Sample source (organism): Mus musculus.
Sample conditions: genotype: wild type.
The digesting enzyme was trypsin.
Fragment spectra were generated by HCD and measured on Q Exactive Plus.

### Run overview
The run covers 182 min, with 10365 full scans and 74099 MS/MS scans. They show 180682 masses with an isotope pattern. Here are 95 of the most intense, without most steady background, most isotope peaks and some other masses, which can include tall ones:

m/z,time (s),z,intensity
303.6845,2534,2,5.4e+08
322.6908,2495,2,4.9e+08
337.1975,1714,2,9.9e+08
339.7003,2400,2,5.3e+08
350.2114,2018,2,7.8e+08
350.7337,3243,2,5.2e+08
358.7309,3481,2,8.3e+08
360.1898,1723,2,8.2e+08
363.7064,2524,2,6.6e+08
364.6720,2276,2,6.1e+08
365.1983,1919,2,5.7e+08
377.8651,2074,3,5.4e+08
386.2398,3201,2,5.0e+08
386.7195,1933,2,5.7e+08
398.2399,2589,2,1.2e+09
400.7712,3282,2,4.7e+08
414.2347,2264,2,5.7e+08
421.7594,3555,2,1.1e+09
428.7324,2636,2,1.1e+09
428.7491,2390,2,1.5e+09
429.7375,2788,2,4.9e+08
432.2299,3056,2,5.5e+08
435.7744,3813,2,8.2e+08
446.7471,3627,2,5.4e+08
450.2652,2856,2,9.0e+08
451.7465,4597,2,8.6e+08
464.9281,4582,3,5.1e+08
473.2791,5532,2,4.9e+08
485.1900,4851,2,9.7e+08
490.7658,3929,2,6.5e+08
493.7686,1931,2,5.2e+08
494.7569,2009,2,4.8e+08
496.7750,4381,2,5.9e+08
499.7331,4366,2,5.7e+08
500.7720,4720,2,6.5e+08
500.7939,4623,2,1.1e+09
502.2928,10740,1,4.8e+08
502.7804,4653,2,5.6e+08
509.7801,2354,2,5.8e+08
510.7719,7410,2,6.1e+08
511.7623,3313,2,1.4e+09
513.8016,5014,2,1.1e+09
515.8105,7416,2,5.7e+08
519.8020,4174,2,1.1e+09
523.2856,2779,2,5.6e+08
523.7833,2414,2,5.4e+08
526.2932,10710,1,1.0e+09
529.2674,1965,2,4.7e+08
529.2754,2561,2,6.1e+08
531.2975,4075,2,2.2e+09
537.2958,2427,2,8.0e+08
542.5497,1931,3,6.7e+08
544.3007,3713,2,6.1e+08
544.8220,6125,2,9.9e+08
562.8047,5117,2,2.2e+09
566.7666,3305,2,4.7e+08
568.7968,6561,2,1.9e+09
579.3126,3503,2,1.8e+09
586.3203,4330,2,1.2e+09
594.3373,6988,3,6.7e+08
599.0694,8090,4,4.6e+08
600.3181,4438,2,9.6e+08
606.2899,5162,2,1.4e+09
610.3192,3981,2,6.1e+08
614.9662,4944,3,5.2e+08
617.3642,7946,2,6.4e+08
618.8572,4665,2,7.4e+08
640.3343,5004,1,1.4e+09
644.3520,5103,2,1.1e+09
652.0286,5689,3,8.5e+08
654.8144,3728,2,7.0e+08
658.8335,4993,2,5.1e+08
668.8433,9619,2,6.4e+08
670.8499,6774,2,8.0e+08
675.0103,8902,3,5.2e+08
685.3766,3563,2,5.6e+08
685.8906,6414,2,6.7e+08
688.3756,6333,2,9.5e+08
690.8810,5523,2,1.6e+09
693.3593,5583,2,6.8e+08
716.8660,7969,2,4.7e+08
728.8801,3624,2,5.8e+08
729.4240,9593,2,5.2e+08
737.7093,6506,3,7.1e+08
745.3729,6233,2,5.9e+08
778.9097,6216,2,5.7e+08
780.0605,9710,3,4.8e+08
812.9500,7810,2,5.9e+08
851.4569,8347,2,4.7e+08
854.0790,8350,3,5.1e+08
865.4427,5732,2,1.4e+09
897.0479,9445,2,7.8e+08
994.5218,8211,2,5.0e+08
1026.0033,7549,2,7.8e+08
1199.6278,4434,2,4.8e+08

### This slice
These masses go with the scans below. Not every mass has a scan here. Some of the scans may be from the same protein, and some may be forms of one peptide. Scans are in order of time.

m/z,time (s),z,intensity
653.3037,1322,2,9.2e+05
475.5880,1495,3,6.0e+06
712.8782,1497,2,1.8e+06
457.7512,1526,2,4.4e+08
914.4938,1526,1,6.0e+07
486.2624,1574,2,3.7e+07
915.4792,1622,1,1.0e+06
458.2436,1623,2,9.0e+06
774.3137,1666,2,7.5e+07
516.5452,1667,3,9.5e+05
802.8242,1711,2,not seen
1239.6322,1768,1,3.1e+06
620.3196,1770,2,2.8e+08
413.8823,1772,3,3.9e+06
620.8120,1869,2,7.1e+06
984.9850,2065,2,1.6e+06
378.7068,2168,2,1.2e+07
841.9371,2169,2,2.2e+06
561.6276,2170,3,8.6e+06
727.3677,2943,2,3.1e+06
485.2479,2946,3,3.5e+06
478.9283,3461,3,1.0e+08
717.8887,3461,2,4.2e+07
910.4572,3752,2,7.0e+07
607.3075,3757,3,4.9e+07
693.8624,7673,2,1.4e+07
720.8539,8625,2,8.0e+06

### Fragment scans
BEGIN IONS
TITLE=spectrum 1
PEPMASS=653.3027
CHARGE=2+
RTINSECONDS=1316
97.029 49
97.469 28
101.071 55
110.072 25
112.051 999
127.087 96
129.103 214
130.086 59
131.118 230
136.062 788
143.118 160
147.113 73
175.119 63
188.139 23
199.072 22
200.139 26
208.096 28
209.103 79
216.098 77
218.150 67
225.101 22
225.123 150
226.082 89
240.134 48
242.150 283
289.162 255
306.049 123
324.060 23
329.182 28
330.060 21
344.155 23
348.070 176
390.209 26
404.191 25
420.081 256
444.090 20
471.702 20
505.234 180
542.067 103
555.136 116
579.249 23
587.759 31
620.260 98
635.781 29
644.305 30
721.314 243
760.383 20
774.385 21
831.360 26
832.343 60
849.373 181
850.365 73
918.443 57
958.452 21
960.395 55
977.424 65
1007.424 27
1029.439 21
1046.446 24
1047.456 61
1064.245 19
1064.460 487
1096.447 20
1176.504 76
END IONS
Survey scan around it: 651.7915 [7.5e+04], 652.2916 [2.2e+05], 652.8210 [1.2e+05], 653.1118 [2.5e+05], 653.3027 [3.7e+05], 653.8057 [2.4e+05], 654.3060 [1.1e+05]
Ions assigned:
| m/z | ion |
|---|---|
| 101.071 | Q immonium |
| 175.119 | y1 |
| 225.123 | b2-NH3 |
| 242.150 | b2 |
| 289.162 | y3 |
| 329.182 | b3 |
| 344.155 | internal QSQ |
| 404.191 | y4 |
| 505.234 | y5 |
| 587.759 | y11-H2O(2+) |
| 620.260 | y6 |
| 644.305 | precursor-H2O(2+) |
| 721.314 | y7 |
| 831.360 | y8-H2O |
| 832.343 | y8-NH3 |
| 849.373 | y8 |
| 960.395 | y9-NH3 |
| 977.424 | y9 |
| 1046.446 | y10-H2O |
| 1064.460 | y10 |
Candidate: LQSQQTDTDGGR (prob. 99%)
From: WD repeat-containing protein 44 (Wdr44, Q6NVE8)

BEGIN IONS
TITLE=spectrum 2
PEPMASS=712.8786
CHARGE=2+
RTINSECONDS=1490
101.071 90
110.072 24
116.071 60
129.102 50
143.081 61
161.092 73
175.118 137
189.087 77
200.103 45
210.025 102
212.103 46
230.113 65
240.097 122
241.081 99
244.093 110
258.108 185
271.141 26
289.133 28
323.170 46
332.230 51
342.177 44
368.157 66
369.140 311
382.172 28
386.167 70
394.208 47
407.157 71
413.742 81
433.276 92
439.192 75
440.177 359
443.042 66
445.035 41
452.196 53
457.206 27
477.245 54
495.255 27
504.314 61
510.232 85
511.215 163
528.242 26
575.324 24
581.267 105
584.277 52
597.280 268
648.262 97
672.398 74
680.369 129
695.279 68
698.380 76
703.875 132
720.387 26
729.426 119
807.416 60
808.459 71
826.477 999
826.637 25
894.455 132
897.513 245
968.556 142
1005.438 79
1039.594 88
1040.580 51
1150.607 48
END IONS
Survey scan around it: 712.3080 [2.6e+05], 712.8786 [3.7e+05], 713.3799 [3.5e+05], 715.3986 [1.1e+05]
Ions assigned:
| m/z | ion |
|---|---|
| 101.071 | a1 |
| 129.102 | y1-H2O |
| 143.081 | internal AA |
| 200.103 | internal QA |
| 230.113 | a2 |
| 240.097 | b2-H2O |
| 241.081 | b2-NH3 |
| 258.108 | b2 |
| 271.141 | internal QAA |
| 323.170 | internal APGP |
| 332.230 | y2 |
| 342.177 | internal QAAA |
| 368.157 | b3-H2O |
| 369.140 | b3-NH3 |
| 386.167 | b3 |
| 394.208 | internal PGPAA |
| 413.742 | y8(2+) |
| 433.276 | y3 |
| 439.192 | b4-H2O |
| 440.177 | b4-NH3 |
| 457.206 | b4 |
| 495.255 | internal PGPAAT |
| 504.314 | y4 |
| 510.232 | b5-H2O |
| 511.215 | b5-NH3 |
| 528.242 | b5 |
| 575.324 | y12-H2O(2+) |
| 581.267 | b6-H2O |
| 672.398 | y6 |
| 703.875 | precursor-H2O(2+) |
| 729.426 | y7 |
| 808.459 | y8-H2O |
| 826.477 | y8 |
| 897.513 | y9 |
| 968.556 | y10 |
| 1039.594 | y11 |
Candidate: QEQAAAPGPAATK[Carbamidomethyl]K (prob. 75%)
From: Cell cycle exit and neuronal differentiation protein 1 (Cend1, Q9JKC6), if the peptide is right

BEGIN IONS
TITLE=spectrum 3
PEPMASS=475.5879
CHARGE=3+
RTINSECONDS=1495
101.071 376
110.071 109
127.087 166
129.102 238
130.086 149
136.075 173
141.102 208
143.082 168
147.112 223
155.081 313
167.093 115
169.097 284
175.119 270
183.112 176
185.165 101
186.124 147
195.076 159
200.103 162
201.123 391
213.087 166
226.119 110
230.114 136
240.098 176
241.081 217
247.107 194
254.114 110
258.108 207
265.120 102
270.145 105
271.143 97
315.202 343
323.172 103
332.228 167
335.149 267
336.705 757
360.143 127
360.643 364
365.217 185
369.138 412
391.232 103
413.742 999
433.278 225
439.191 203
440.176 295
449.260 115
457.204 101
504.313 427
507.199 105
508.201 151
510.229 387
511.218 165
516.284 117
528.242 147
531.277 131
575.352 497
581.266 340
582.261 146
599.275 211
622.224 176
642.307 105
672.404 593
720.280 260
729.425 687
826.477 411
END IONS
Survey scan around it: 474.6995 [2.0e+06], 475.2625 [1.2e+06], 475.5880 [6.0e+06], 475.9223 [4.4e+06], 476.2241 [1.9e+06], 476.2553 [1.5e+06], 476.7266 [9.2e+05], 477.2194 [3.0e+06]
Ions assigned:
| m/z | ion |
|---|---|
| 101.071 | a1 |
| 127.087 | internal PG-CO |
| 129.102 | y1-H2O |
| 130.086 | y1-NH3 |
| 141.102 | internal AP-CO |
| 143.082 | internal AA |
| 147.112 | y1 |
| 155.081 | internal PG |
| 169.097 | internal AP |
| 200.103 | internal QA |
| 226.119 | internal APG |
| 230.114 | a2 |
| 240.098 | b2-H2O |
| 241.081 | b2-NH3 |
| 258.108 | b2 |
| 315.202 | y2-NH3 |
| 323.172 | internal APGP |
| 332.228 | y2 |
| 336.705 | y6(2+) |
| 365.217 | y7(2+) |
| 369.138 | b3-NH3 |
| 413.742 | y8(2+) |
| 433.278 | y3 |
| 439.191 | b4-H2O |
| 440.176 | b4-NH3 |
| 449.260 | y9(2+) |
| 457.204 | b4 |
| 504.313 | y4 |
| 510.229 | b5-H2O |
| 511.218 | b5-NH3 |
| 528.242 | b5 |
| 575.352 | y5 |
| 581.266 | b6-H2O |
| 599.275 | b6 |
| 672.404 | y6 |
| 729.425 | y7 |
| 826.477 | y8 |
Candidate: QEQAAAPGPAATK[Carbamidomethyl]K (prob. 90%)
From: Cell cycle exit and neuronal differentiation protein 1 (Cend1, Q9JKC6)

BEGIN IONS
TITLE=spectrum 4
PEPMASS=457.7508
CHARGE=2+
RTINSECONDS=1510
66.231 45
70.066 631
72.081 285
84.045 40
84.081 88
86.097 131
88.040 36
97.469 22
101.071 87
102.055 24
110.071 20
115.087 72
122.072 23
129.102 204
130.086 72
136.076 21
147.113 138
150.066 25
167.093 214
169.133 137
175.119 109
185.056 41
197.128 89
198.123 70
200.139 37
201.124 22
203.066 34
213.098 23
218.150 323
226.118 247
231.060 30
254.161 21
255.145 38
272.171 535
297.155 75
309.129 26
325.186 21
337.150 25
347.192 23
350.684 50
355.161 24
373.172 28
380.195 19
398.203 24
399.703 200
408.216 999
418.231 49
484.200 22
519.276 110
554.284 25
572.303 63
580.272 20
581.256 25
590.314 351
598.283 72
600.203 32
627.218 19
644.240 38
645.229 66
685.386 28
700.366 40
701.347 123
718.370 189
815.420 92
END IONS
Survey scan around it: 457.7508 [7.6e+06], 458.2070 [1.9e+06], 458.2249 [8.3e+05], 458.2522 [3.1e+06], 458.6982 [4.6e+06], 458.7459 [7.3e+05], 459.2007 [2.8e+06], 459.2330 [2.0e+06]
Ions assigned:
| m/z | ion |
|---|---|
| 70.066 | P immonium |
| 72.081 | V immonium |
| 84.045 | E-H2O immonium |
| 84.081 | K-NH3 immonium |
| 101.071 | Q immonium |
| 102.055 | E immonium |
| 129.102 | y1-H2O |
| 130.086 | y1-NH3 |
| 147.113 | y1 |
| 169.133 | a2 |
| 197.128 | b2 |
| 198.123 | internal PQ-CO |
| 200.139 | y2-H2O |
| 201.124 | y2-NH3 |
| 218.150 | y2 |
| 226.118 | internal PQ |
| 297.155 | internal PQA |
| 325.186 | b3 |
| 347.192 | y3 |
| 350.684 | y7-H2O(2+) |
| 373.172 | internal ATAE |
| 398.203 | internal PQAT |
| 399.703 | y8-NH3(2+) |
| 408.216 | y8(2+) |
| 418.231 | y4 |
| 519.276 | y5 |
| 572.303 | y6-H2O |
| 590.314 | y6 |
| 598.283 | internal PQATAE |
| 700.366 | y7-H2O |
| 701.347 | y7-NH3 |
| 718.370 | y7 |
| 815.420 | y8 |
Candidate: VPQATAEAK (prob. 99%)
From: Cell cycle exit and neuronal differentiation protein 1 (Cend1, Q9JKC6)

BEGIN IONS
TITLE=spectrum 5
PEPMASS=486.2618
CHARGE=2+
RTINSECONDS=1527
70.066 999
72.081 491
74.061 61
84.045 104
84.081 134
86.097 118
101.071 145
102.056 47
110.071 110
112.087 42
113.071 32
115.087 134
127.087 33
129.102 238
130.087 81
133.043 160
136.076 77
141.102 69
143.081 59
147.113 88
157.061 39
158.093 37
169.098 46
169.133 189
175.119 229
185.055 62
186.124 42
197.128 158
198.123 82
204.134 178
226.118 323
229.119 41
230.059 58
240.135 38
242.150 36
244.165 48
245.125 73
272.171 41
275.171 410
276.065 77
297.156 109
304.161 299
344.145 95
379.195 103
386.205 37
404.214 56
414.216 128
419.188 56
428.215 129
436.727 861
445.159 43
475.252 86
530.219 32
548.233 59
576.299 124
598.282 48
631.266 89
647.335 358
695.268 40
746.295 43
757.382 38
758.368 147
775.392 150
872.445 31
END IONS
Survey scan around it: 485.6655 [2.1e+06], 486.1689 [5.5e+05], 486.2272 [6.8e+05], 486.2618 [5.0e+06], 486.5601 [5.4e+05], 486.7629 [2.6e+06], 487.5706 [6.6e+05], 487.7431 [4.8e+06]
Ions assigned:
| m/z | ion |
|---|---|
| 70.066 | P immonium |
| 72.081 | V immonium |
| 74.061 | T immonium |
| 84.045 | E-H2O immonium |
| 101.071 | Q immonium |
| 102.056 | E immonium |
| 169.133 | a2 |
| 186.124 | y1-H2O |
| 197.128 | b2 |
| 198.123 | internal PQ-CO |
| 204.134 | y1 |
| 226.118 | internal PQ |
| 275.171 | y2 |
| 297.156 | internal PQA |
| 379.195 | b4-NH3 |
| 386.205 | y3-H2O |
| 404.214 | y3 |
| 428.215 | y8-NH3(2+) |
| 436.727 | y8(2+) |
| 475.252 | y4 |
| 576.299 | y5 |
| 598.282 | internal PQATAE |
| 647.335 | y6 |
| 757.382 | y7-H2O |
| 758.368 | y7-NH3 |
| 775.392 | y7 |
| 872.445 | y8 |
Candidate: VPQATAEAK[Carbamidomethyl] (prob. 35%) / VPQATAE[Carbamidomethyl]AK (prob. 15%)
These differ only in where the modification sits.
From: Cell cycle exit and neuronal differentiation protein 1 (Cend1, Q9JKC6), if the peptide is right

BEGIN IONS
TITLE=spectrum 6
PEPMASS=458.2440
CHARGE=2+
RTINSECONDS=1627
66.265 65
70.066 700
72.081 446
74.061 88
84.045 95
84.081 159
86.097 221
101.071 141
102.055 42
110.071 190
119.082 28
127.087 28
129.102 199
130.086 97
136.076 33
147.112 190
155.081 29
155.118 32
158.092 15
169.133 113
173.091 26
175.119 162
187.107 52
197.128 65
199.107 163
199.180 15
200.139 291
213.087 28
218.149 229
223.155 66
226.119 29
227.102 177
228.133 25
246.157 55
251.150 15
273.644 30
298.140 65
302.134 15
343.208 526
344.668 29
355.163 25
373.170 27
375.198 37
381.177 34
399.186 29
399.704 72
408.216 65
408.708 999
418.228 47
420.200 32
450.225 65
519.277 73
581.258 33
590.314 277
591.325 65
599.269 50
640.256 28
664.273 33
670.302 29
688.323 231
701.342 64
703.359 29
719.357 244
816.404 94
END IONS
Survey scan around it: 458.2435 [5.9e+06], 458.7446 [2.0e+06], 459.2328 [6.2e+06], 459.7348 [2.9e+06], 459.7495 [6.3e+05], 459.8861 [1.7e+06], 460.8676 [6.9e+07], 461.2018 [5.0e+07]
Relative to scan 4, this peptide measures about 0.99 Da heavier. Recurring here: scan 4's b2, y1, y2, y4, y5 and y6. Moved by the same mass, divided by the ion's charge: that scan's y7 to 719.357, y8 to 816.404, y8(2+) to 408.708.
Ions assigned:
| m/z | ion |
|---|---|
| 70.066 | P immonium |
| 72.081 | V immonium |
| 74.061 | T immonium |
| 84.045 | E-H2O immonium |
| 84.081 | K-NH3 immonium |
| 102.055 | E immonium |
| 129.102 | y1-H2O |
| 130.086 | y1-NH3 |
| 147.112 | y1 |
| 155.081 | internal AT-H2O |
| 169.133 | a2 |
| 173.091 | internal AT |
| 197.128 | b2 |
| 199.107 | internal PQ[Deamidated]-CO |
| 200.139 | y2-H2O |
| 218.149 | y2 |
| 227.102 | internal PQ[Deamidated] |
| 298.140 | internal PQ[Deamidated]A |
| 302.134 | internal Q[Deamidated]AT |
| 373.170 | internal Q[Deamidated]ATA |
| 399.186 | internal PQ[Deamidated]AT |
| 399.704 | y8-H2O(2+) |
| 408.708 | y8(2+) |
| 418.228 | y4 |
| 519.277 | y5 |
| 590.314 | y6 |
| 599.269 | internal PQ[Deamidated]ATAE |
| 701.342 | y7-H2O |
| 719.357 | y7 |
| 816.404 | y8 |
Candidate: VPQ[Deamidated]ATAEAK (prob. 99%)
From: Cell cycle exit and neuronal differentiation protein 1 (Cend1, Q9JKC6)

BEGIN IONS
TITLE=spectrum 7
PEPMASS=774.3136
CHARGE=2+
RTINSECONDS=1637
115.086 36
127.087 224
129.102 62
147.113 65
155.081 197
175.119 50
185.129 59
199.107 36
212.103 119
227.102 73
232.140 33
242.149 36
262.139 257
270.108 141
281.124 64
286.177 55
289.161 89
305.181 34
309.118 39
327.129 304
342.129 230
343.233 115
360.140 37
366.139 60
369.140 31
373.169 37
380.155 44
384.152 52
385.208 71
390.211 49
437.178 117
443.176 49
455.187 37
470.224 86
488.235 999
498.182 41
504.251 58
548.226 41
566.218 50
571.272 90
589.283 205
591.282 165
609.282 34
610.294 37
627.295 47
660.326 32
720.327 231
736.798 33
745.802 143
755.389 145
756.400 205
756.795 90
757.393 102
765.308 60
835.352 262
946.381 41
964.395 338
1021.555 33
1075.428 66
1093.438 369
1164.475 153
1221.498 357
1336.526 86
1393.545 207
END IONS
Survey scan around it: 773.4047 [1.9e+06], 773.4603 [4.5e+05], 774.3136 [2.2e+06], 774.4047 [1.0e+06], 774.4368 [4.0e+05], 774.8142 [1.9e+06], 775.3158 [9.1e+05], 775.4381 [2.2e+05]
Ions assigned:
| m/z | ion |
|---|---|
| 127.087 | a2 |
| 155.081 | b2 |
| 175.119 | y1 |
| 212.103 | b3 |
| 232.140 | y2 |
| 270.108 | internal PGD |
| 289.161 | y3 |
| 309.118 | b4-H2O |
| 327.129 | b4 |
| 366.139 | b5-H2O |
| 384.152 | b5 |
| 390.211 | y4 |
| 437.178 | b6-H2O |
| 455.187 | b6 |
| 504.251 | y5 |
| 566.218 | b7-H2O |
| 591.282 | y6 |
| 720.327 | y7 |
| 736.798 | y15-H2O(2+) |
| 745.802 | y15(2+) |
| 765.308 | precursor-H2O(2+) |
| 835.352 | y8 |
| 946.381 | y9-H2O |
| 964.395 | y9 |
| 1075.428 | y10-H2O |
| 1093.438 | y10 |
| 1164.475 | y11 |
| 1221.498 | y12 |
| 1336.526 | y13 |
| 1393.545 | y14 |
Candidate: GPGDGAEEDESNTGGR (prob. 99%)
From: Cell cycle exit and neuronal differentiation protein 1 (Cend1, Q9JKC6)

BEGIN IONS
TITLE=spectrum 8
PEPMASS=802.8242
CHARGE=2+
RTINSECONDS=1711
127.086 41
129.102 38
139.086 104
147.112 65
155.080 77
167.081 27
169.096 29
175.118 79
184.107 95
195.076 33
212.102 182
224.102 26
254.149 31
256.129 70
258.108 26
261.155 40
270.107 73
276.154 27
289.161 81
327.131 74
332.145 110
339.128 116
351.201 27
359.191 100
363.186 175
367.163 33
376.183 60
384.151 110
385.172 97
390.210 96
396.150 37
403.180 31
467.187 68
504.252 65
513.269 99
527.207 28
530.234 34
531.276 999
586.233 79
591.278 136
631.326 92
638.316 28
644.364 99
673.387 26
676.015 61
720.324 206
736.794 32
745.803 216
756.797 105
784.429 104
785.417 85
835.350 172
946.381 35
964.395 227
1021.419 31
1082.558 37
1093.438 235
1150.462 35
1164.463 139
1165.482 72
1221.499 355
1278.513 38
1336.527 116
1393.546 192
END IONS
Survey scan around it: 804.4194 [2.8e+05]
Compared with scan 7, this peptide measures about 57.02 Da heavier. Shared peaks include scan 7's y8, y9, y10, y11, y12, y13, y14 and y15(2+). Moved by the same mass: scan 7's b2 to 212.102, b4 to 384.151.
Ions assigned:
| m/z | ion |
|---|---|
| 127.086 | internal PG-CO |
| 155.080 | internal PG |
| 175.118 | y1 |
| 184.107 | a2 |
| 212.102 | b2 |
| 258.108 | internal GAE |
| 270.107 | internal PGD |
| 289.161 | y3 |
| 327.131 | internal PGDG |
| 384.151 | b4 |
| 390.210 | y4 |
| 504.252 | y5 |
| 527.207 | internal PGDGAE |
| 591.278 | y6 |
| 720.324 | y7 |
| 736.794 | y15-H2O(2+) |
| 745.803 | y15(2+) |
| 835.350 | y8 |
| 946.381 | y9-H2O |
| 964.395 | y9 |
| 1093.438 | y10 |
| 1164.463 | y11 |
| 1221.499 | y12 |
| 1336.527 | y13 |
| 1393.546 | y14 |
Candidate: [Carbamidomethyl]-GPGDGAEEDESNTGGR (prob. 65%)
From: Cell cycle exit and neuronal differentiation protein 1 (Cend1, Q9JKC6), if the peptide is right

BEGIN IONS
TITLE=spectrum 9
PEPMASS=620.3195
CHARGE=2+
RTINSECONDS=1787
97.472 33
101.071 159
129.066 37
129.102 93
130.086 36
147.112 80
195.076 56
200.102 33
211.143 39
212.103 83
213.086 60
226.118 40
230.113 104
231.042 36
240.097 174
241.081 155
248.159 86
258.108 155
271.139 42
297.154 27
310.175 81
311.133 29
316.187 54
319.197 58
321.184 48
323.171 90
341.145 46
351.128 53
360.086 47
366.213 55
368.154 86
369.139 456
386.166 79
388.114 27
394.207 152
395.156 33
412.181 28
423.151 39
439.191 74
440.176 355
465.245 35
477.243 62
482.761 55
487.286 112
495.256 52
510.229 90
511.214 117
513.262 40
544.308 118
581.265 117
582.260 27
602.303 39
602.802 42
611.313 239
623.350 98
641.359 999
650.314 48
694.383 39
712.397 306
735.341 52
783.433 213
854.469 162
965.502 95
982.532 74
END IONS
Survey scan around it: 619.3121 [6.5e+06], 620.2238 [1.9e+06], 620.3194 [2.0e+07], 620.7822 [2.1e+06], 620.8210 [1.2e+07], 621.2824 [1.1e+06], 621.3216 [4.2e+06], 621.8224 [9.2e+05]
Compared with scan 3, this peptide measures about 185.12 Da lighter. The peaks in common include that scan's b2 and y1. Moved by the same mass: scan 3's y3 to 248.159 (y2 here), y4 to 319.197 (y3 here), y6 to 487.286 (y5 here), y7 to 544.308 (y6 here), y8 to 641.359 (y7 here).
Ions assigned:
| m/z | ion |
|---|---|
| 101.071 | a1 |
| 129.102 | y1-H2O |
| 130.086 | y1-NH3 |
| 147.112 | y1 |
| 200.102 | internal QA |
| 226.118 | internal APG |
| 230.113 | a2 |
| 240.097 | b2-H2O |
| 241.081 | b2-NH3 |
| 248.159 | y2 |
| 258.108 | b2 |
| 271.139 | internal QAA |
| 297.154 | internal AAPG |
| 319.197 | y3 |
| 321.184 | y7(2+) |
| 323.171 | internal APGP |
| 368.154 | b3-H2O |
| 369.139 | b3-NH3 |
| 386.166 | b3 |
| 394.207 | internal PGPAA |
| 439.191 | b4-H2O |
| 440.176 | b4-NH3 |
| 482.761 | y11-H2O(2+) |
| 487.286 | y5 |
| 495.256 | internal PGPAAT |
| 510.229 | b5-H2O |
| 511.214 | b5-NH3 |
| 544.308 | y6 |
| 581.265 | b6-H2O |
| 611.313 | precursor-H2O(2+) |
| 623.350 | y7-H2O |
| 641.359 | y7 |
| 694.383 | y8-H2O |
| 712.397 | y8 |
| 735.341 | b8-H2O |
| 783.433 | y9 |
| 854.469 | y10 |
| 965.502 | y11-NH3 |
| 982.532 | y11 |
Candidate: QEQAAAPGPAATK (prob. 99%)
From: Cell cycle exit and neuronal differentiation protein 1 (Cend1, Q9JKC6)

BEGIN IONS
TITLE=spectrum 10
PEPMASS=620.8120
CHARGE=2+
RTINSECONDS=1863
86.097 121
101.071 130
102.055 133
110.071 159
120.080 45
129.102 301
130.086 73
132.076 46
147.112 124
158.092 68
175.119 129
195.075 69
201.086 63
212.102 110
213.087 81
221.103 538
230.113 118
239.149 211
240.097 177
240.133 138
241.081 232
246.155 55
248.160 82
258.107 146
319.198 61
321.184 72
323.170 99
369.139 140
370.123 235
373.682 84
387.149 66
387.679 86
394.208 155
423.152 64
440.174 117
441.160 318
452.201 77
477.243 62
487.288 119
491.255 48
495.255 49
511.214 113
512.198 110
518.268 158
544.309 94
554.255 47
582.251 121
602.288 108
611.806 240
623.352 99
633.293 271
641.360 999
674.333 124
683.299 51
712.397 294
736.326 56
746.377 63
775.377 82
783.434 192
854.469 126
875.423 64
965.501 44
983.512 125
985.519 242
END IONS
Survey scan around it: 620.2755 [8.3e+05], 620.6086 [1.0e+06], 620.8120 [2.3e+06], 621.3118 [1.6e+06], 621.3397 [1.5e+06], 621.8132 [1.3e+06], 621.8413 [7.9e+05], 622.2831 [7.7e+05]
Compared with scan 9, the neutral mass is about 0.99 Da heavier. The peaks in common include scan 9's y3, y5, y6, y7, y7(2+), y8, y9 and y10. Moved by the same mass: that scan's b3 to 387.149, y11 to 983.512.
Ions assigned:
| m/z | ion |
|---|---|
| 101.071 | a1 |
| 102.055 | E immonium |
| 129.102 | y1-H2O |
| 130.086 | y1-NH3 |
| 147.112 | y1 |
| 201.086 | internal Q[Deamidated]A |
| 230.113 | a2 |
| 240.097 | b2-H2O |
| 240.133 | internal AAP |
| 241.081 | b2-NH3 |
| 248.160 | y2 |
| 258.107 | b2 |
| 319.198 | y3 |
| 321.184 | y7(2+) |
| 323.170 | internal APGP |
| 369.139 | b3-H2O |
| 370.123 | b3-NH3 |
| 387.149 | b3 |
| 394.208 | internal PGPAA |
| 440.174 | b4-H2O |
| 441.160 | b4-NH3 |
| 487.288 | y5 |
| 495.255 | internal PGPAAT |
| 511.214 | b5-H2O |
| 512.198 | b5-NH3 |
| 544.309 | y6 |
| 582.251 | b6-H2O |
| 611.806 | precursor-H2O(2+) |
| 623.352 | y7-H2O |
| 641.360 | y7 |
| 712.397 | y8 |
| 736.326 | b8-H2O |
| 783.434 | y9 |
| 854.469 | y10 |
| 965.501 | y11-H2O |
| 983.512 | y11 |
Candidate: QEQ[Deamidated]AAAPGPAATK (prob. 99%)
From: Cell cycle exit and neuronal differentiation protein 1 (Cend1, Q9JKC6)

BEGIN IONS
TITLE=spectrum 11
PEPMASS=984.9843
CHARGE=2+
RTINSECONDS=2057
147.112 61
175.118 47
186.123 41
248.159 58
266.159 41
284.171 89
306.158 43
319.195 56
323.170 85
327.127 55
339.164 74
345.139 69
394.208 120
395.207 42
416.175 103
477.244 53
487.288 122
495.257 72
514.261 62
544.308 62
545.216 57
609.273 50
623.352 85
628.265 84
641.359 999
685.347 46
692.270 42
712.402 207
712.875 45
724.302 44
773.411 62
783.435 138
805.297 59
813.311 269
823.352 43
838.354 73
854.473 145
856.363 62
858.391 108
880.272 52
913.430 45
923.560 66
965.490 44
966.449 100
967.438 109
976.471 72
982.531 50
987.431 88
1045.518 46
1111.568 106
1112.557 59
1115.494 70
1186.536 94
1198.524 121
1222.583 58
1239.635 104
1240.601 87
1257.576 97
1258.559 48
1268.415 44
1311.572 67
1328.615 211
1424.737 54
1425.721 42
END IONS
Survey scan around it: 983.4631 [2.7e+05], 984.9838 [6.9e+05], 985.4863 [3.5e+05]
Against scan 9, this peptide measures about 729.33 Da heavier. Recurring here: that scan's y3, y5, y6, y7, y8, y9, y10 and y11. Shifted by that mass: scan 9's b2 to 987.431 (b8 here), b3 to 1115.494 (b9 here).
Ions assigned:
| m/z | ion |
|---|---|
| 147.112 | y1 |
| 248.159 | y2 |
| 319.195 | y3 |
| 323.170 | internal APGP |
| 327.127 | b3-H2O |
| 345.139 | b3 |
| 394.208 | internal PGPAA |
| 416.175 | b4 |
| 487.288 | y5 |
| 495.257 | internal PGPAAT |
| 514.261 | internal QAEK[Carbamidomethyl] |
| 544.308 | y6 |
| 545.216 | b5 |
| 623.352 | y7-H2O |
| 641.359 | y7 |
| 712.402 | y8 |
| 712.875 | y14(2+) |
| 783.435 | y9 |
| 854.473 | y10 |
| 858.391 | b7 |
| 965.490 | y11-NH3 |
| 976.471 | precursor-NH3(2+) |
| 982.531 | y11 |
| 987.431 | b8 |
| 1111.568 | y12 |
| 1115.494 | b9 |
| 1186.536 | b10 |
| 1222.583 | y13-NH3 |
| 1239.635 | y13 |
| 1257.576 | b11 |
| 1311.572 | b12-NH3 |
| 1328.615 | b12 |
| 1424.737 | y14 |
Candidate: DTQAEK[Carbamidomethyl]QEQAAAPGPAATK (prob. 90%)
From: Cell cycle exit and neuronal differentiation protein 1 (Cend1, Q9JKC6)

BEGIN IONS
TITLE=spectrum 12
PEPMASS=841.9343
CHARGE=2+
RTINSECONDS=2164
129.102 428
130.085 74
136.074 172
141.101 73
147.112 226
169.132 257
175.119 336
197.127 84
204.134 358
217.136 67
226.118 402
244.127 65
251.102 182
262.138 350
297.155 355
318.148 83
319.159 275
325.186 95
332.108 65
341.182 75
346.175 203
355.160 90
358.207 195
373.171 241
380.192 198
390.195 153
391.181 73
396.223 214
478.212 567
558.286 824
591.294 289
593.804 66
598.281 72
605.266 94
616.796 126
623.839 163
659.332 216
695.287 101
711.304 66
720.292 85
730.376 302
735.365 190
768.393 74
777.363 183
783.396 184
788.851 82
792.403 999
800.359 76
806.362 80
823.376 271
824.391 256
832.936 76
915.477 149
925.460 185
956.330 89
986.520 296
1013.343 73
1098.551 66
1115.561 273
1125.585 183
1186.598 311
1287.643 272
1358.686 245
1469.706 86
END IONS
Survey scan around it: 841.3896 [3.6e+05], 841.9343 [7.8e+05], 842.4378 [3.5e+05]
Relative to scan 4, this peptide measures about 768.37 Da heavier. Recurring here: that scan's b2, b3 and y1. Moved by the same mass: that scan's y2 to 986.520 (y10 here), y3 to 1115.561 (y11 here), y4 to 1186.598 (y12 here), y5 to 1287.643 (y13 here), y6 to 1358.686 (y14 here).
Ions assigned:
| m/z | ion |
|---|---|
| 129.102 | y1-H2O |
| 130.085 | y1-NH3 |
| 147.112 | y1 |
| 169.132 | a2 |
| 197.127 | b2 |
| 204.134 | y2 |
| 226.118 | internal PQ |
| 244.127 | internal ATA |
| 297.155 | internal PQA |
| 319.159 | y3 |
| 325.186 | b3 |
| 341.182 | internal ATPA |
| 355.160 | internal PAAD |
| 358.207 | internal K[Carbamidomethyl]AT |
| 373.171 | y4-NH3 |
| 390.195 | y4 |
| 396.223 | b4 |
| 558.286 | y6 |
| 593.804 | y12(2+) |
| 598.281 | internal PQATAE |
| 659.332 | y7 |
| 730.376 | y8 |
| 735.365 | y15-NH3(2+) |
| 768.393 | b8 |
| 783.396 | y16-H2O(2+) |
| 792.403 | y16(2+) |
| 832.936 | precursor-H2O(2+) |
| 915.477 | y9 |
| 986.520 | y10 |
| 1098.551 | y11-NH3 |
| 1115.561 | y11 |
| 1125.585 | b11 |
| 1186.598 | y12 |
| 1287.643 | y13 |
| 1358.686 | y14 |
| 1469.706 | y15-NH3 |
Candidate: VPQATAEAK[Carbamidomethyl]ATPAADGK (prob. 90%)
From: Cell cycle exit and neuronal differentiation protein 1 (Cend1, Q9JKC6)

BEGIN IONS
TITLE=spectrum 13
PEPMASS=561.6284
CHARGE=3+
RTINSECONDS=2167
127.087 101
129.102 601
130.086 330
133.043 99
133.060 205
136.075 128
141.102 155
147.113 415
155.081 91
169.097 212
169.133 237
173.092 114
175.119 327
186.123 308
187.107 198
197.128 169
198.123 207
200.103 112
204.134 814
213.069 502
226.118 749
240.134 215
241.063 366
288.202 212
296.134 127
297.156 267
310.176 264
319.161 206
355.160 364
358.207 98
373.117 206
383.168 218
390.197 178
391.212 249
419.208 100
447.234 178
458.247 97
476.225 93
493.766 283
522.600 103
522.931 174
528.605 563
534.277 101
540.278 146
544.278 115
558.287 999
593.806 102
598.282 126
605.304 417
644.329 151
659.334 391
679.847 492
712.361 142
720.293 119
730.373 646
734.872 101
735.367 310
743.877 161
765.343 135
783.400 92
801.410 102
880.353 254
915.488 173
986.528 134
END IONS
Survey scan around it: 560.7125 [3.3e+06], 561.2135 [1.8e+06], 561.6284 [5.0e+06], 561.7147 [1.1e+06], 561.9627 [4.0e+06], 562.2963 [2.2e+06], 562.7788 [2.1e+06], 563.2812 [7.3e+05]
Same neutral mass as scan 12, in a different charge state and at about the same time. Recurring here: scan 12's y3, y4, y6, y7, y8, y9, y10 and y12(2+).
Ions assigned:
| m/z | ion |
|---|---|
| 129.102 | y1-H2O |
| 130.086 | y1-NH3 |
| 141.102 | internal PA-CO |
| 147.113 | y1 |
| 155.081 | internal AT-H2O |
| 169.097 | internal PA |
| 169.133 | a2 |
| 173.092 | internal AT |
| 186.123 | y2-H2O |
| 187.107 | y2-NH3 |
| 197.128 | b2 |
| 198.123 | internal PQ-CO |
| 200.103 | internal QA |
| 204.134 | y2 |
| 226.118 | internal PQ |
| 240.134 | internal PAA |
| 297.156 | internal PQA |
| 319.161 | y3 |
| 355.160 | internal PAAD |
| 358.207 | internal K[Carbamidomethyl]AT |
| 390.197 | y4 |
| 458.247 | y9(2+) |
| 493.766 | y10(2+) |
| 528.605 | y16(3+) |
| 540.278 | y6-H2O |
| 558.287 | y6 |
| 593.806 | y12(2+) |
| 598.282 | internal PQATAE |
| 644.329 | y13(2+) |
| 659.334 | y7 |
| 679.847 | y14(2+) |
| 712.361 | y8-H2O |
| 730.373 | y8 |
| 734.872 | y15-H2O(2+) |
| 735.367 | y15-NH3(2+) |
| 743.877 | y15(2+) |
| 783.400 | y16-H2O(2+) |
| 915.488 | y9 |
| 986.528 | y10 |
Candidate: VPQATAEAK[Carbamidomethyl]ATPAADGK (prob. 90%)
From: Cell cycle exit and neuronal differentiation protein 1 (Cend1, Q9JKC6)

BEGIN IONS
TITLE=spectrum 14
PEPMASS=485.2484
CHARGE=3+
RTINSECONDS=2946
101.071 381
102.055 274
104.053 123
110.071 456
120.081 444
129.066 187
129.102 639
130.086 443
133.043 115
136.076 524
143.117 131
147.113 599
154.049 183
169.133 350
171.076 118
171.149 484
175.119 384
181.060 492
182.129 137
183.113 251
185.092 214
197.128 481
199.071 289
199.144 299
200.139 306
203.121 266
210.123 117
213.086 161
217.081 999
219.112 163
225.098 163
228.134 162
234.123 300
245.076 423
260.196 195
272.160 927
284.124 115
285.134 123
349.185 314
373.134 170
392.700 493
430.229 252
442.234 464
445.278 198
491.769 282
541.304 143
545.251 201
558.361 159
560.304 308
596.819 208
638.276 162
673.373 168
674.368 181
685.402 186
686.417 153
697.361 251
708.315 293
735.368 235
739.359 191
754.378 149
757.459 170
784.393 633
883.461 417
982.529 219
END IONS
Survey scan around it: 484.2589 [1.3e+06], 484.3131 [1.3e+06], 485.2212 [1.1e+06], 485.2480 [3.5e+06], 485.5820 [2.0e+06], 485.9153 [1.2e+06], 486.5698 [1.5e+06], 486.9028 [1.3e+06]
Ions assigned:
| m/z | ion |
|---|---|
| 101.071 | Q immonium |
| 102.055 | E immonium |
| 110.071 | H immonium |
| 129.102 | y1-H2O |
| 130.086 | y1-NH3 |
| 147.113 | y1 |
| 217.081 | a2 |
| 245.076 | b2 |
| 260.196 | y2 |
| 349.185 | y6(2+) |
| 373.134 | b3 |
| 392.700 | y7(2+) |
| 442.234 | y8(2+) |
| 445.278 | y4 |
| 491.769 | y9(2+) |
| 541.304 | y10(2+) |
| 560.304 | y5 |
| 596.819 | y11-NH3(2+) |
| 697.361 | y6 |
| 739.359 | b7-H2O |
| 784.393 | y7 |
| 883.461 | y8 |
| 982.529 | y9 |
Candidate: DEQVVVSHDANLK (prob. 99%)
From: Lysophospholipase D GDPD1 (Gdpd1, Q9CRY7)
Likely interfering peptide: DPAQGQLLK, 2+, precursor 485.27. Ions: b2 213.086, b3 284.124, y5 558.361, y6 686.417, y7 757.459

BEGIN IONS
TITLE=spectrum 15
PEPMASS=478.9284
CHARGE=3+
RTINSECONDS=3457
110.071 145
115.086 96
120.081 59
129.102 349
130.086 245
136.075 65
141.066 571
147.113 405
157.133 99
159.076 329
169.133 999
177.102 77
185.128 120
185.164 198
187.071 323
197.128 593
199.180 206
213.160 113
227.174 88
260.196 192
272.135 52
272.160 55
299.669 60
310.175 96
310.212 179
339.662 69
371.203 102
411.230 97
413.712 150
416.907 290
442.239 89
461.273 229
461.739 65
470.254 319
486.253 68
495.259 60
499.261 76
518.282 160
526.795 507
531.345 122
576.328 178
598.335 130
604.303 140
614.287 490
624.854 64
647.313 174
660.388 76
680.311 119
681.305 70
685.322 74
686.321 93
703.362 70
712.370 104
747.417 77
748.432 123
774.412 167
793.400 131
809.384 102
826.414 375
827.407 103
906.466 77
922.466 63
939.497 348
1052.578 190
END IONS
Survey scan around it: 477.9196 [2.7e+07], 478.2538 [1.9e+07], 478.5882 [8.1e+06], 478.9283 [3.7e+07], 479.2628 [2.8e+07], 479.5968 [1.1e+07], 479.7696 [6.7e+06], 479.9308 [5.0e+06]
Ions assigned:
| m/z | ion |
|---|---|
| 110.071 | H immonium |
| 129.102 | y1-H2O |
| 130.086 | y1-NH3 |
| 147.113 | y1 |
| 159.076 | a2 |
| 169.133 | internal PV-CO |
| 185.164 | internal VL-CO |
| 187.071 | b2 |
| 197.128 | internal PV |
| 199.180 | internal LL-CO |
| 213.160 | internal VL |
| 227.174 | internal LL |
| 260.196 | y2 |
| 299.669 | y5(2+) |
| 310.212 | internal PVL |
| 413.712 | y7(2+) |
| 416.907 | y11(3+) |
| 461.273 | y4 |
| 461.739 | y8-NH3(2+) |
| 470.254 | y8(2+) |
| 518.282 | y9-NH3(2+) |
| 526.795 | y9(2+) |
| 576.328 | y10(2+) |
| 598.335 | y5 |
| 624.854 | y11(2+) |
| 712.370 | y6 |
| 809.384 | y7-NH3 |
| 826.414 | y7 |
| 922.466 | y8-NH3 |
| 939.497 | y8 |
| 1052.578 | y9 |
Candidate: ADPVLLNNHSNLK (prob. 99%)
From: Cell cycle exit and neuronal differentiation protein 1 (Cend1, Q9JKC6)

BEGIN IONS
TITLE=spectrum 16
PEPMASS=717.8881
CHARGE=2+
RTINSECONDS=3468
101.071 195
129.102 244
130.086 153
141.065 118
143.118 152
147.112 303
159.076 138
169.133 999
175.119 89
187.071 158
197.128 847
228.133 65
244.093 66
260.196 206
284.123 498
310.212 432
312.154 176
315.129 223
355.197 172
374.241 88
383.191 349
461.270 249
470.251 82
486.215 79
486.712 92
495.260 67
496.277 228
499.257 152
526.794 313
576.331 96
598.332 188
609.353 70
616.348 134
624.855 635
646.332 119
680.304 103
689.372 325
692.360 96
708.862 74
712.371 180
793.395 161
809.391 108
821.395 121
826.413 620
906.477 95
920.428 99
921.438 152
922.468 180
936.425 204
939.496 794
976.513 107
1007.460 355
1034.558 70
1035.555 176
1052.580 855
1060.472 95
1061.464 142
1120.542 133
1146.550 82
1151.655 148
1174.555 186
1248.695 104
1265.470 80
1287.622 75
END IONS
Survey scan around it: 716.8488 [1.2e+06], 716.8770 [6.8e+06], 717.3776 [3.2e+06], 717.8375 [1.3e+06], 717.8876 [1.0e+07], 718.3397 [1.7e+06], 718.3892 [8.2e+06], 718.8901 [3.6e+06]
Same neutral mass as scan 15, at another charge and at about the same time. Recurring here: scan 15's y6, y7, y8, y8(2+), y9, y9(2+), y10(2+) and y11(2+).
Ions assigned:
| m/z | ion |
|---|---|
| 129.102 | y1-H2O |
| 130.086 | y1-NH3 |
| 147.112 | y1 |
| 159.076 | a2 |
| 169.133 | internal PV-CO |
| 187.071 | b2 |
| 197.128 | internal PV |
| 228.133 | internal LN |
| 260.196 | y2 |
| 284.123 | b3 |
| 310.212 | internal PVL |
| 312.154 | internal DPV |
| 355.197 | a4 |
| 374.241 | y3 |
| 383.191 | b4 |
| 461.270 | y4 |
| 470.251 | y8(2+) |
| 496.277 | b5 |
| 526.794 | y9(2+) |
| 576.331 | y10(2+) |
| 598.332 | y5 |
| 609.353 | b6 |
| 624.855 | y11(2+) |
| 712.371 | y6 |
| 809.391 | y7-NH3 |
| 826.413 | y7 |
| 922.468 | y8-NH3 |
| 939.496 | y8 |
| 1035.555 | y9-NH3 |
| 1052.580 | y9 |
| 1151.655 | y10 |
| 1248.695 | y11 |
Candidate: ADPVLLNNHSNLK (prob. 99%)
From: Cell cycle exit and neuronal differentiation protein 1 (Cend1, Q9JKC6)

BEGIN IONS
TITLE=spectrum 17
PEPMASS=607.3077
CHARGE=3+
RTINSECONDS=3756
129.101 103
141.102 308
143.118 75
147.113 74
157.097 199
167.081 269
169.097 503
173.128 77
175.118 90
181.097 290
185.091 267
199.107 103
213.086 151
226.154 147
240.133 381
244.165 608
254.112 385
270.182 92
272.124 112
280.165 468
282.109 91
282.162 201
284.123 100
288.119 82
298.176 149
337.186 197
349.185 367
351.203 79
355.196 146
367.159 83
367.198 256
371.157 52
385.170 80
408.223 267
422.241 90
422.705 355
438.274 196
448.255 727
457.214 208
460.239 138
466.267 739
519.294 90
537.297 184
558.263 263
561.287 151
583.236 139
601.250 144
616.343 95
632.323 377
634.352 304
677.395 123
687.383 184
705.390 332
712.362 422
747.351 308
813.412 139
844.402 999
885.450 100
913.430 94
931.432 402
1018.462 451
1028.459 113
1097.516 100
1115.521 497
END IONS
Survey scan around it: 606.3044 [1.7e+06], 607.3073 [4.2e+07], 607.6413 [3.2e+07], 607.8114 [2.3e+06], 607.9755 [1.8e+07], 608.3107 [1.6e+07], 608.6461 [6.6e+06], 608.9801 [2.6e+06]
Ions assigned:
| m/z | ion |
|---|---|
| 129.101 | y1-H2O |
| 141.102 | a2 |
| 147.113 | y1 |
| 157.097 | internal PS-CO |
| 167.081 | internal PS-H2O |
| 169.097 | b2 |
| 181.097 | internal PT-H2O |
| 185.091 | internal PS |
| 199.107 | internal PT |
| 213.086 | internal PD |
| 226.154 | y2-H2O |
| 240.133 | internal PAA |
| 244.165 | y2 |
| 254.112 | internal PSS-H2O |
| 272.124 | internal PSS |
| 280.165 | internal PTV-H2O |
| 284.123 | internal PDA |
| 288.119 | internal DAT |
| 298.176 | internal PTV |
| 337.186 | internal PAAP |
| 349.185 | b4-H2O |
| 355.196 | y3-H2O |
| 367.198 | b4 |
| 371.157 | internal SPDA |
| 385.170 | internal PDAT |
| 422.705 | y8(2+) |
| 448.255 | b5-H2O |
| 457.214 | y9-H2O(2+) |
| 460.239 | y4 |
| 466.267 | b5 |
| 558.263 | y11(2+) |
| 561.287 | y5 |
| 616.343 | b7-H2O |
| 632.323 | y6 |
| 634.352 | b7 |
| 677.395 | a8 |
| 687.383 | b8-H2O |
| 705.390 | b8 |
| 747.351 | y7 |
| 844.402 | y8 |
| 913.430 | y9-H2O |
| 931.432 | y9 |
| 1018.462 | y10 |
| 1097.516 | y11-H2O |
| 1115.521 | y11 |
Candidate: PAPTVPAAPSSPDATSEPK (prob. 99%)
From: Cell cycle exit and neuronal differentiation protein 1 (Cend1, Q9JKC6)

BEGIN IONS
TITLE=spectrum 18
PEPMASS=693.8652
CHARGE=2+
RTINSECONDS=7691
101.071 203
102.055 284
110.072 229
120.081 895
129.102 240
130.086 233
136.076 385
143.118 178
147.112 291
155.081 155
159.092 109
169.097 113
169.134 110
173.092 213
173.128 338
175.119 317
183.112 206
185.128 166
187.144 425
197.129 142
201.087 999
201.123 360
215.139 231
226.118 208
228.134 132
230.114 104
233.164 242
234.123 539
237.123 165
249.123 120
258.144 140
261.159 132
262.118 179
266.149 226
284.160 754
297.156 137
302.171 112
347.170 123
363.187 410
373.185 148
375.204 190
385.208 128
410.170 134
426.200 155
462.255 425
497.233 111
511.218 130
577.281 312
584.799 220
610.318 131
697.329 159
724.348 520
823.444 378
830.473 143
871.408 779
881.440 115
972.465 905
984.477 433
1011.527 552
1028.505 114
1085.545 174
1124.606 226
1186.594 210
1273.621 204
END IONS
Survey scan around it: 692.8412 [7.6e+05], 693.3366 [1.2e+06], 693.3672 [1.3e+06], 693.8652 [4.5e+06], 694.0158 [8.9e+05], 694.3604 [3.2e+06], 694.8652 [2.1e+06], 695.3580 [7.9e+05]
Ions assigned:
| m/z | ion |
|---|---|
| 102.055 | E immonium |
| 120.081 | F immonium |
| 129.102 | y1-H2O |
| 130.086 | y1-NH3 |
| 147.112 | y1 |
| 173.128 | a2 |
| 183.112 | b2-H2O |
| 187.144 | internal TL-CO |
| 197.129 | internal TL-H2O |
| 201.123 | b2 |
| 215.139 | internal TL |
| 249.123 | internal TF |
| 258.144 | y2-H2O |
| 284.160 | b3-H2O |
| 302.171 | b3 |
| 363.187 | y3 |
| 410.170 | internal FFN[Deamidated] |
| 462.255 | y4 |
| 511.218 | internal TFFN[Deamidated] |
| 577.281 | y5 |
| 584.799 | y10-H2O(2+) |
| 724.348 | y6 |
| 972.465 | y8 |
| 1085.545 | y9 |
| 1186.594 | y10 |
| 1273.621 | y11 |
Candidate: ISTLTFFN[Deamidated]VSEK (prob. 99%)
From: Opioid binding protein/cell adhesion molecule-like (Opcml, G5E8G3)

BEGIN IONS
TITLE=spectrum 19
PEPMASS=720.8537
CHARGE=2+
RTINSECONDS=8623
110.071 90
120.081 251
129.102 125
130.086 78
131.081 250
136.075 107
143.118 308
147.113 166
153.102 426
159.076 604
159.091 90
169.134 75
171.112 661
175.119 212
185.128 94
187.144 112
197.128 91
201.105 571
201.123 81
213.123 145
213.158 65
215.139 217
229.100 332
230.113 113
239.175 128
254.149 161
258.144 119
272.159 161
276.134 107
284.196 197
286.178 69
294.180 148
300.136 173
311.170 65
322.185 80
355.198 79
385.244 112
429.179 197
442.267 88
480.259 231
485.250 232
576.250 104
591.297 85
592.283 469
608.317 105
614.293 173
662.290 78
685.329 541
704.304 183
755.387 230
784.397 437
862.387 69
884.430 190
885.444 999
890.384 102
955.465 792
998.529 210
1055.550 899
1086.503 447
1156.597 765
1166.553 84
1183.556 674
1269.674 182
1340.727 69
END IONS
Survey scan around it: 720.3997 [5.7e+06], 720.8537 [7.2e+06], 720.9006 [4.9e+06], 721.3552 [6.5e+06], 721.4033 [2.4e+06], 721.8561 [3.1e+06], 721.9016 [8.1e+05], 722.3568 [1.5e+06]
Ions assigned:
| m/z | ion |
|---|---|
| 120.081 | F immonium |
| 129.102 | y1-H2O |
| 130.086 | y1-NH3 |
| 131.081 | a2 |
| 147.113 | y1 |
| 159.076 | b2 |
| 159.091 | W immonium |
| 258.144 | b3 |
| 294.180 | y2 |
| 300.136 | internal PMA |
| 355.198 | b4 |
| 429.179 | internal PMAE |
| 480.259 | y3 |
| 576.250 | internal PMAEF |
| 591.297 | y4-NH3 |
| 592.283 | y9(2+) |
| 608.317 | y4 |
| 704.304 | internal PMAEFQ |
| 755.387 | y5 |
| 884.430 | y6 |
| 955.465 | y7 |
| 1086.503 | y8 |
| 1183.556 | y9 |
Candidate: SAVPMAEFQWFK (prob. 99%)
From: Opioid binding protein/cell adhesion molecule-like (Opcml, G5E8G3)

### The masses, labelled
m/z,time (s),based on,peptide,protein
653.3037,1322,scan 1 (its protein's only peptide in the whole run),LQSQQTDTDGGR,Wdr44 (rests on one peptide)
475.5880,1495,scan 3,QEQAAAPGPAATK[Carbamidomethyl]K,Cend1
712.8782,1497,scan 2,QEQAAAPGPAATK[Carbamidomethyl]K (uncertain),"Cend1, if the peptide is right"
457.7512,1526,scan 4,VPQATAEAK,Cend1
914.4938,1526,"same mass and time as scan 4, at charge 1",VPQATAEAK,Cend1
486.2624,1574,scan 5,VPQATAEAK[Carbamidomethyl] (only a guess),"Cend1, if the peptide is right"
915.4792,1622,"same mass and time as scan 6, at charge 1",VPQ[Deamidated]ATAEAK,Cend1
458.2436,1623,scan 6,VPQ[Deamidated]ATAEAK,Cend1
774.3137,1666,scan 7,GPGDGAEEDESNTGGR,Cend1
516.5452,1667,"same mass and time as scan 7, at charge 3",GPGDGAEEDESNTGGR,Cend1
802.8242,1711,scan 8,[Carbamidomethyl]-GPGDGAEEDESNTGGR (uncertain),"Cend1, if the peptide is right"
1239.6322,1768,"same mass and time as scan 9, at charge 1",QEQAAAPGPAATK,Cend1
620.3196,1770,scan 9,QEQAAAPGPAATK,Cend1
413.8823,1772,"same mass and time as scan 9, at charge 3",QEQAAAPGPAATK,Cend1
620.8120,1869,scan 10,QEQ[Deamidated]AAAPGPAATK,Cend1
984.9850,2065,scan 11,DTQAEK[Carbamidomethyl]QEQAAAPGPAATK,Cend1
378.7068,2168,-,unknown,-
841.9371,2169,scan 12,VPQATAEAK[Carbamidomethyl]ATPAADGK,Cend1
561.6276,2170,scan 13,VPQATAEAK[Carbamidomethyl]ATPAADGK,Cend1
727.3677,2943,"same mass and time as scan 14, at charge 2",DEQVVVSHDANLK,Gdpd1
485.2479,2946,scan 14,DEQVVVSHDANLK,Gdpd1
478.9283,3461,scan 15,ADPVLLNNHSNLK,Cend1
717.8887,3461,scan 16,ADPVLLNNHSNLK,Cend1
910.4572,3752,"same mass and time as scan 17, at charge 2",PAPTVPAAPSSPDATSEPK,Cend1
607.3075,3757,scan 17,PAPTVPAAPSSPDATSEPK,Cend1
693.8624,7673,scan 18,ISTLTFFN[Deamidated]VSEK,Opcml
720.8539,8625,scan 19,SAVPMAEFQWFK,Opcml

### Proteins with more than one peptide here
- Scans 3, 4, 6, 7, 9, 10, 11, 12, 13, 15, 16 and 17: 8 peptides of Cell cycle exit and neuronal differentiation protein 1 (Cend1, Q9JKC6). These scans cover residues 17-33, 43-62 and 67-114 of its 149 residues. Scans 2, 5 and 8 may belong here too.
- Scans 18 and 19: 2 peptides of Opioid binding protein/cell adhesion molecule-like (Opcml, G5E8G3). These scans cover residues 247-258 and 278-289 of its 345 residues.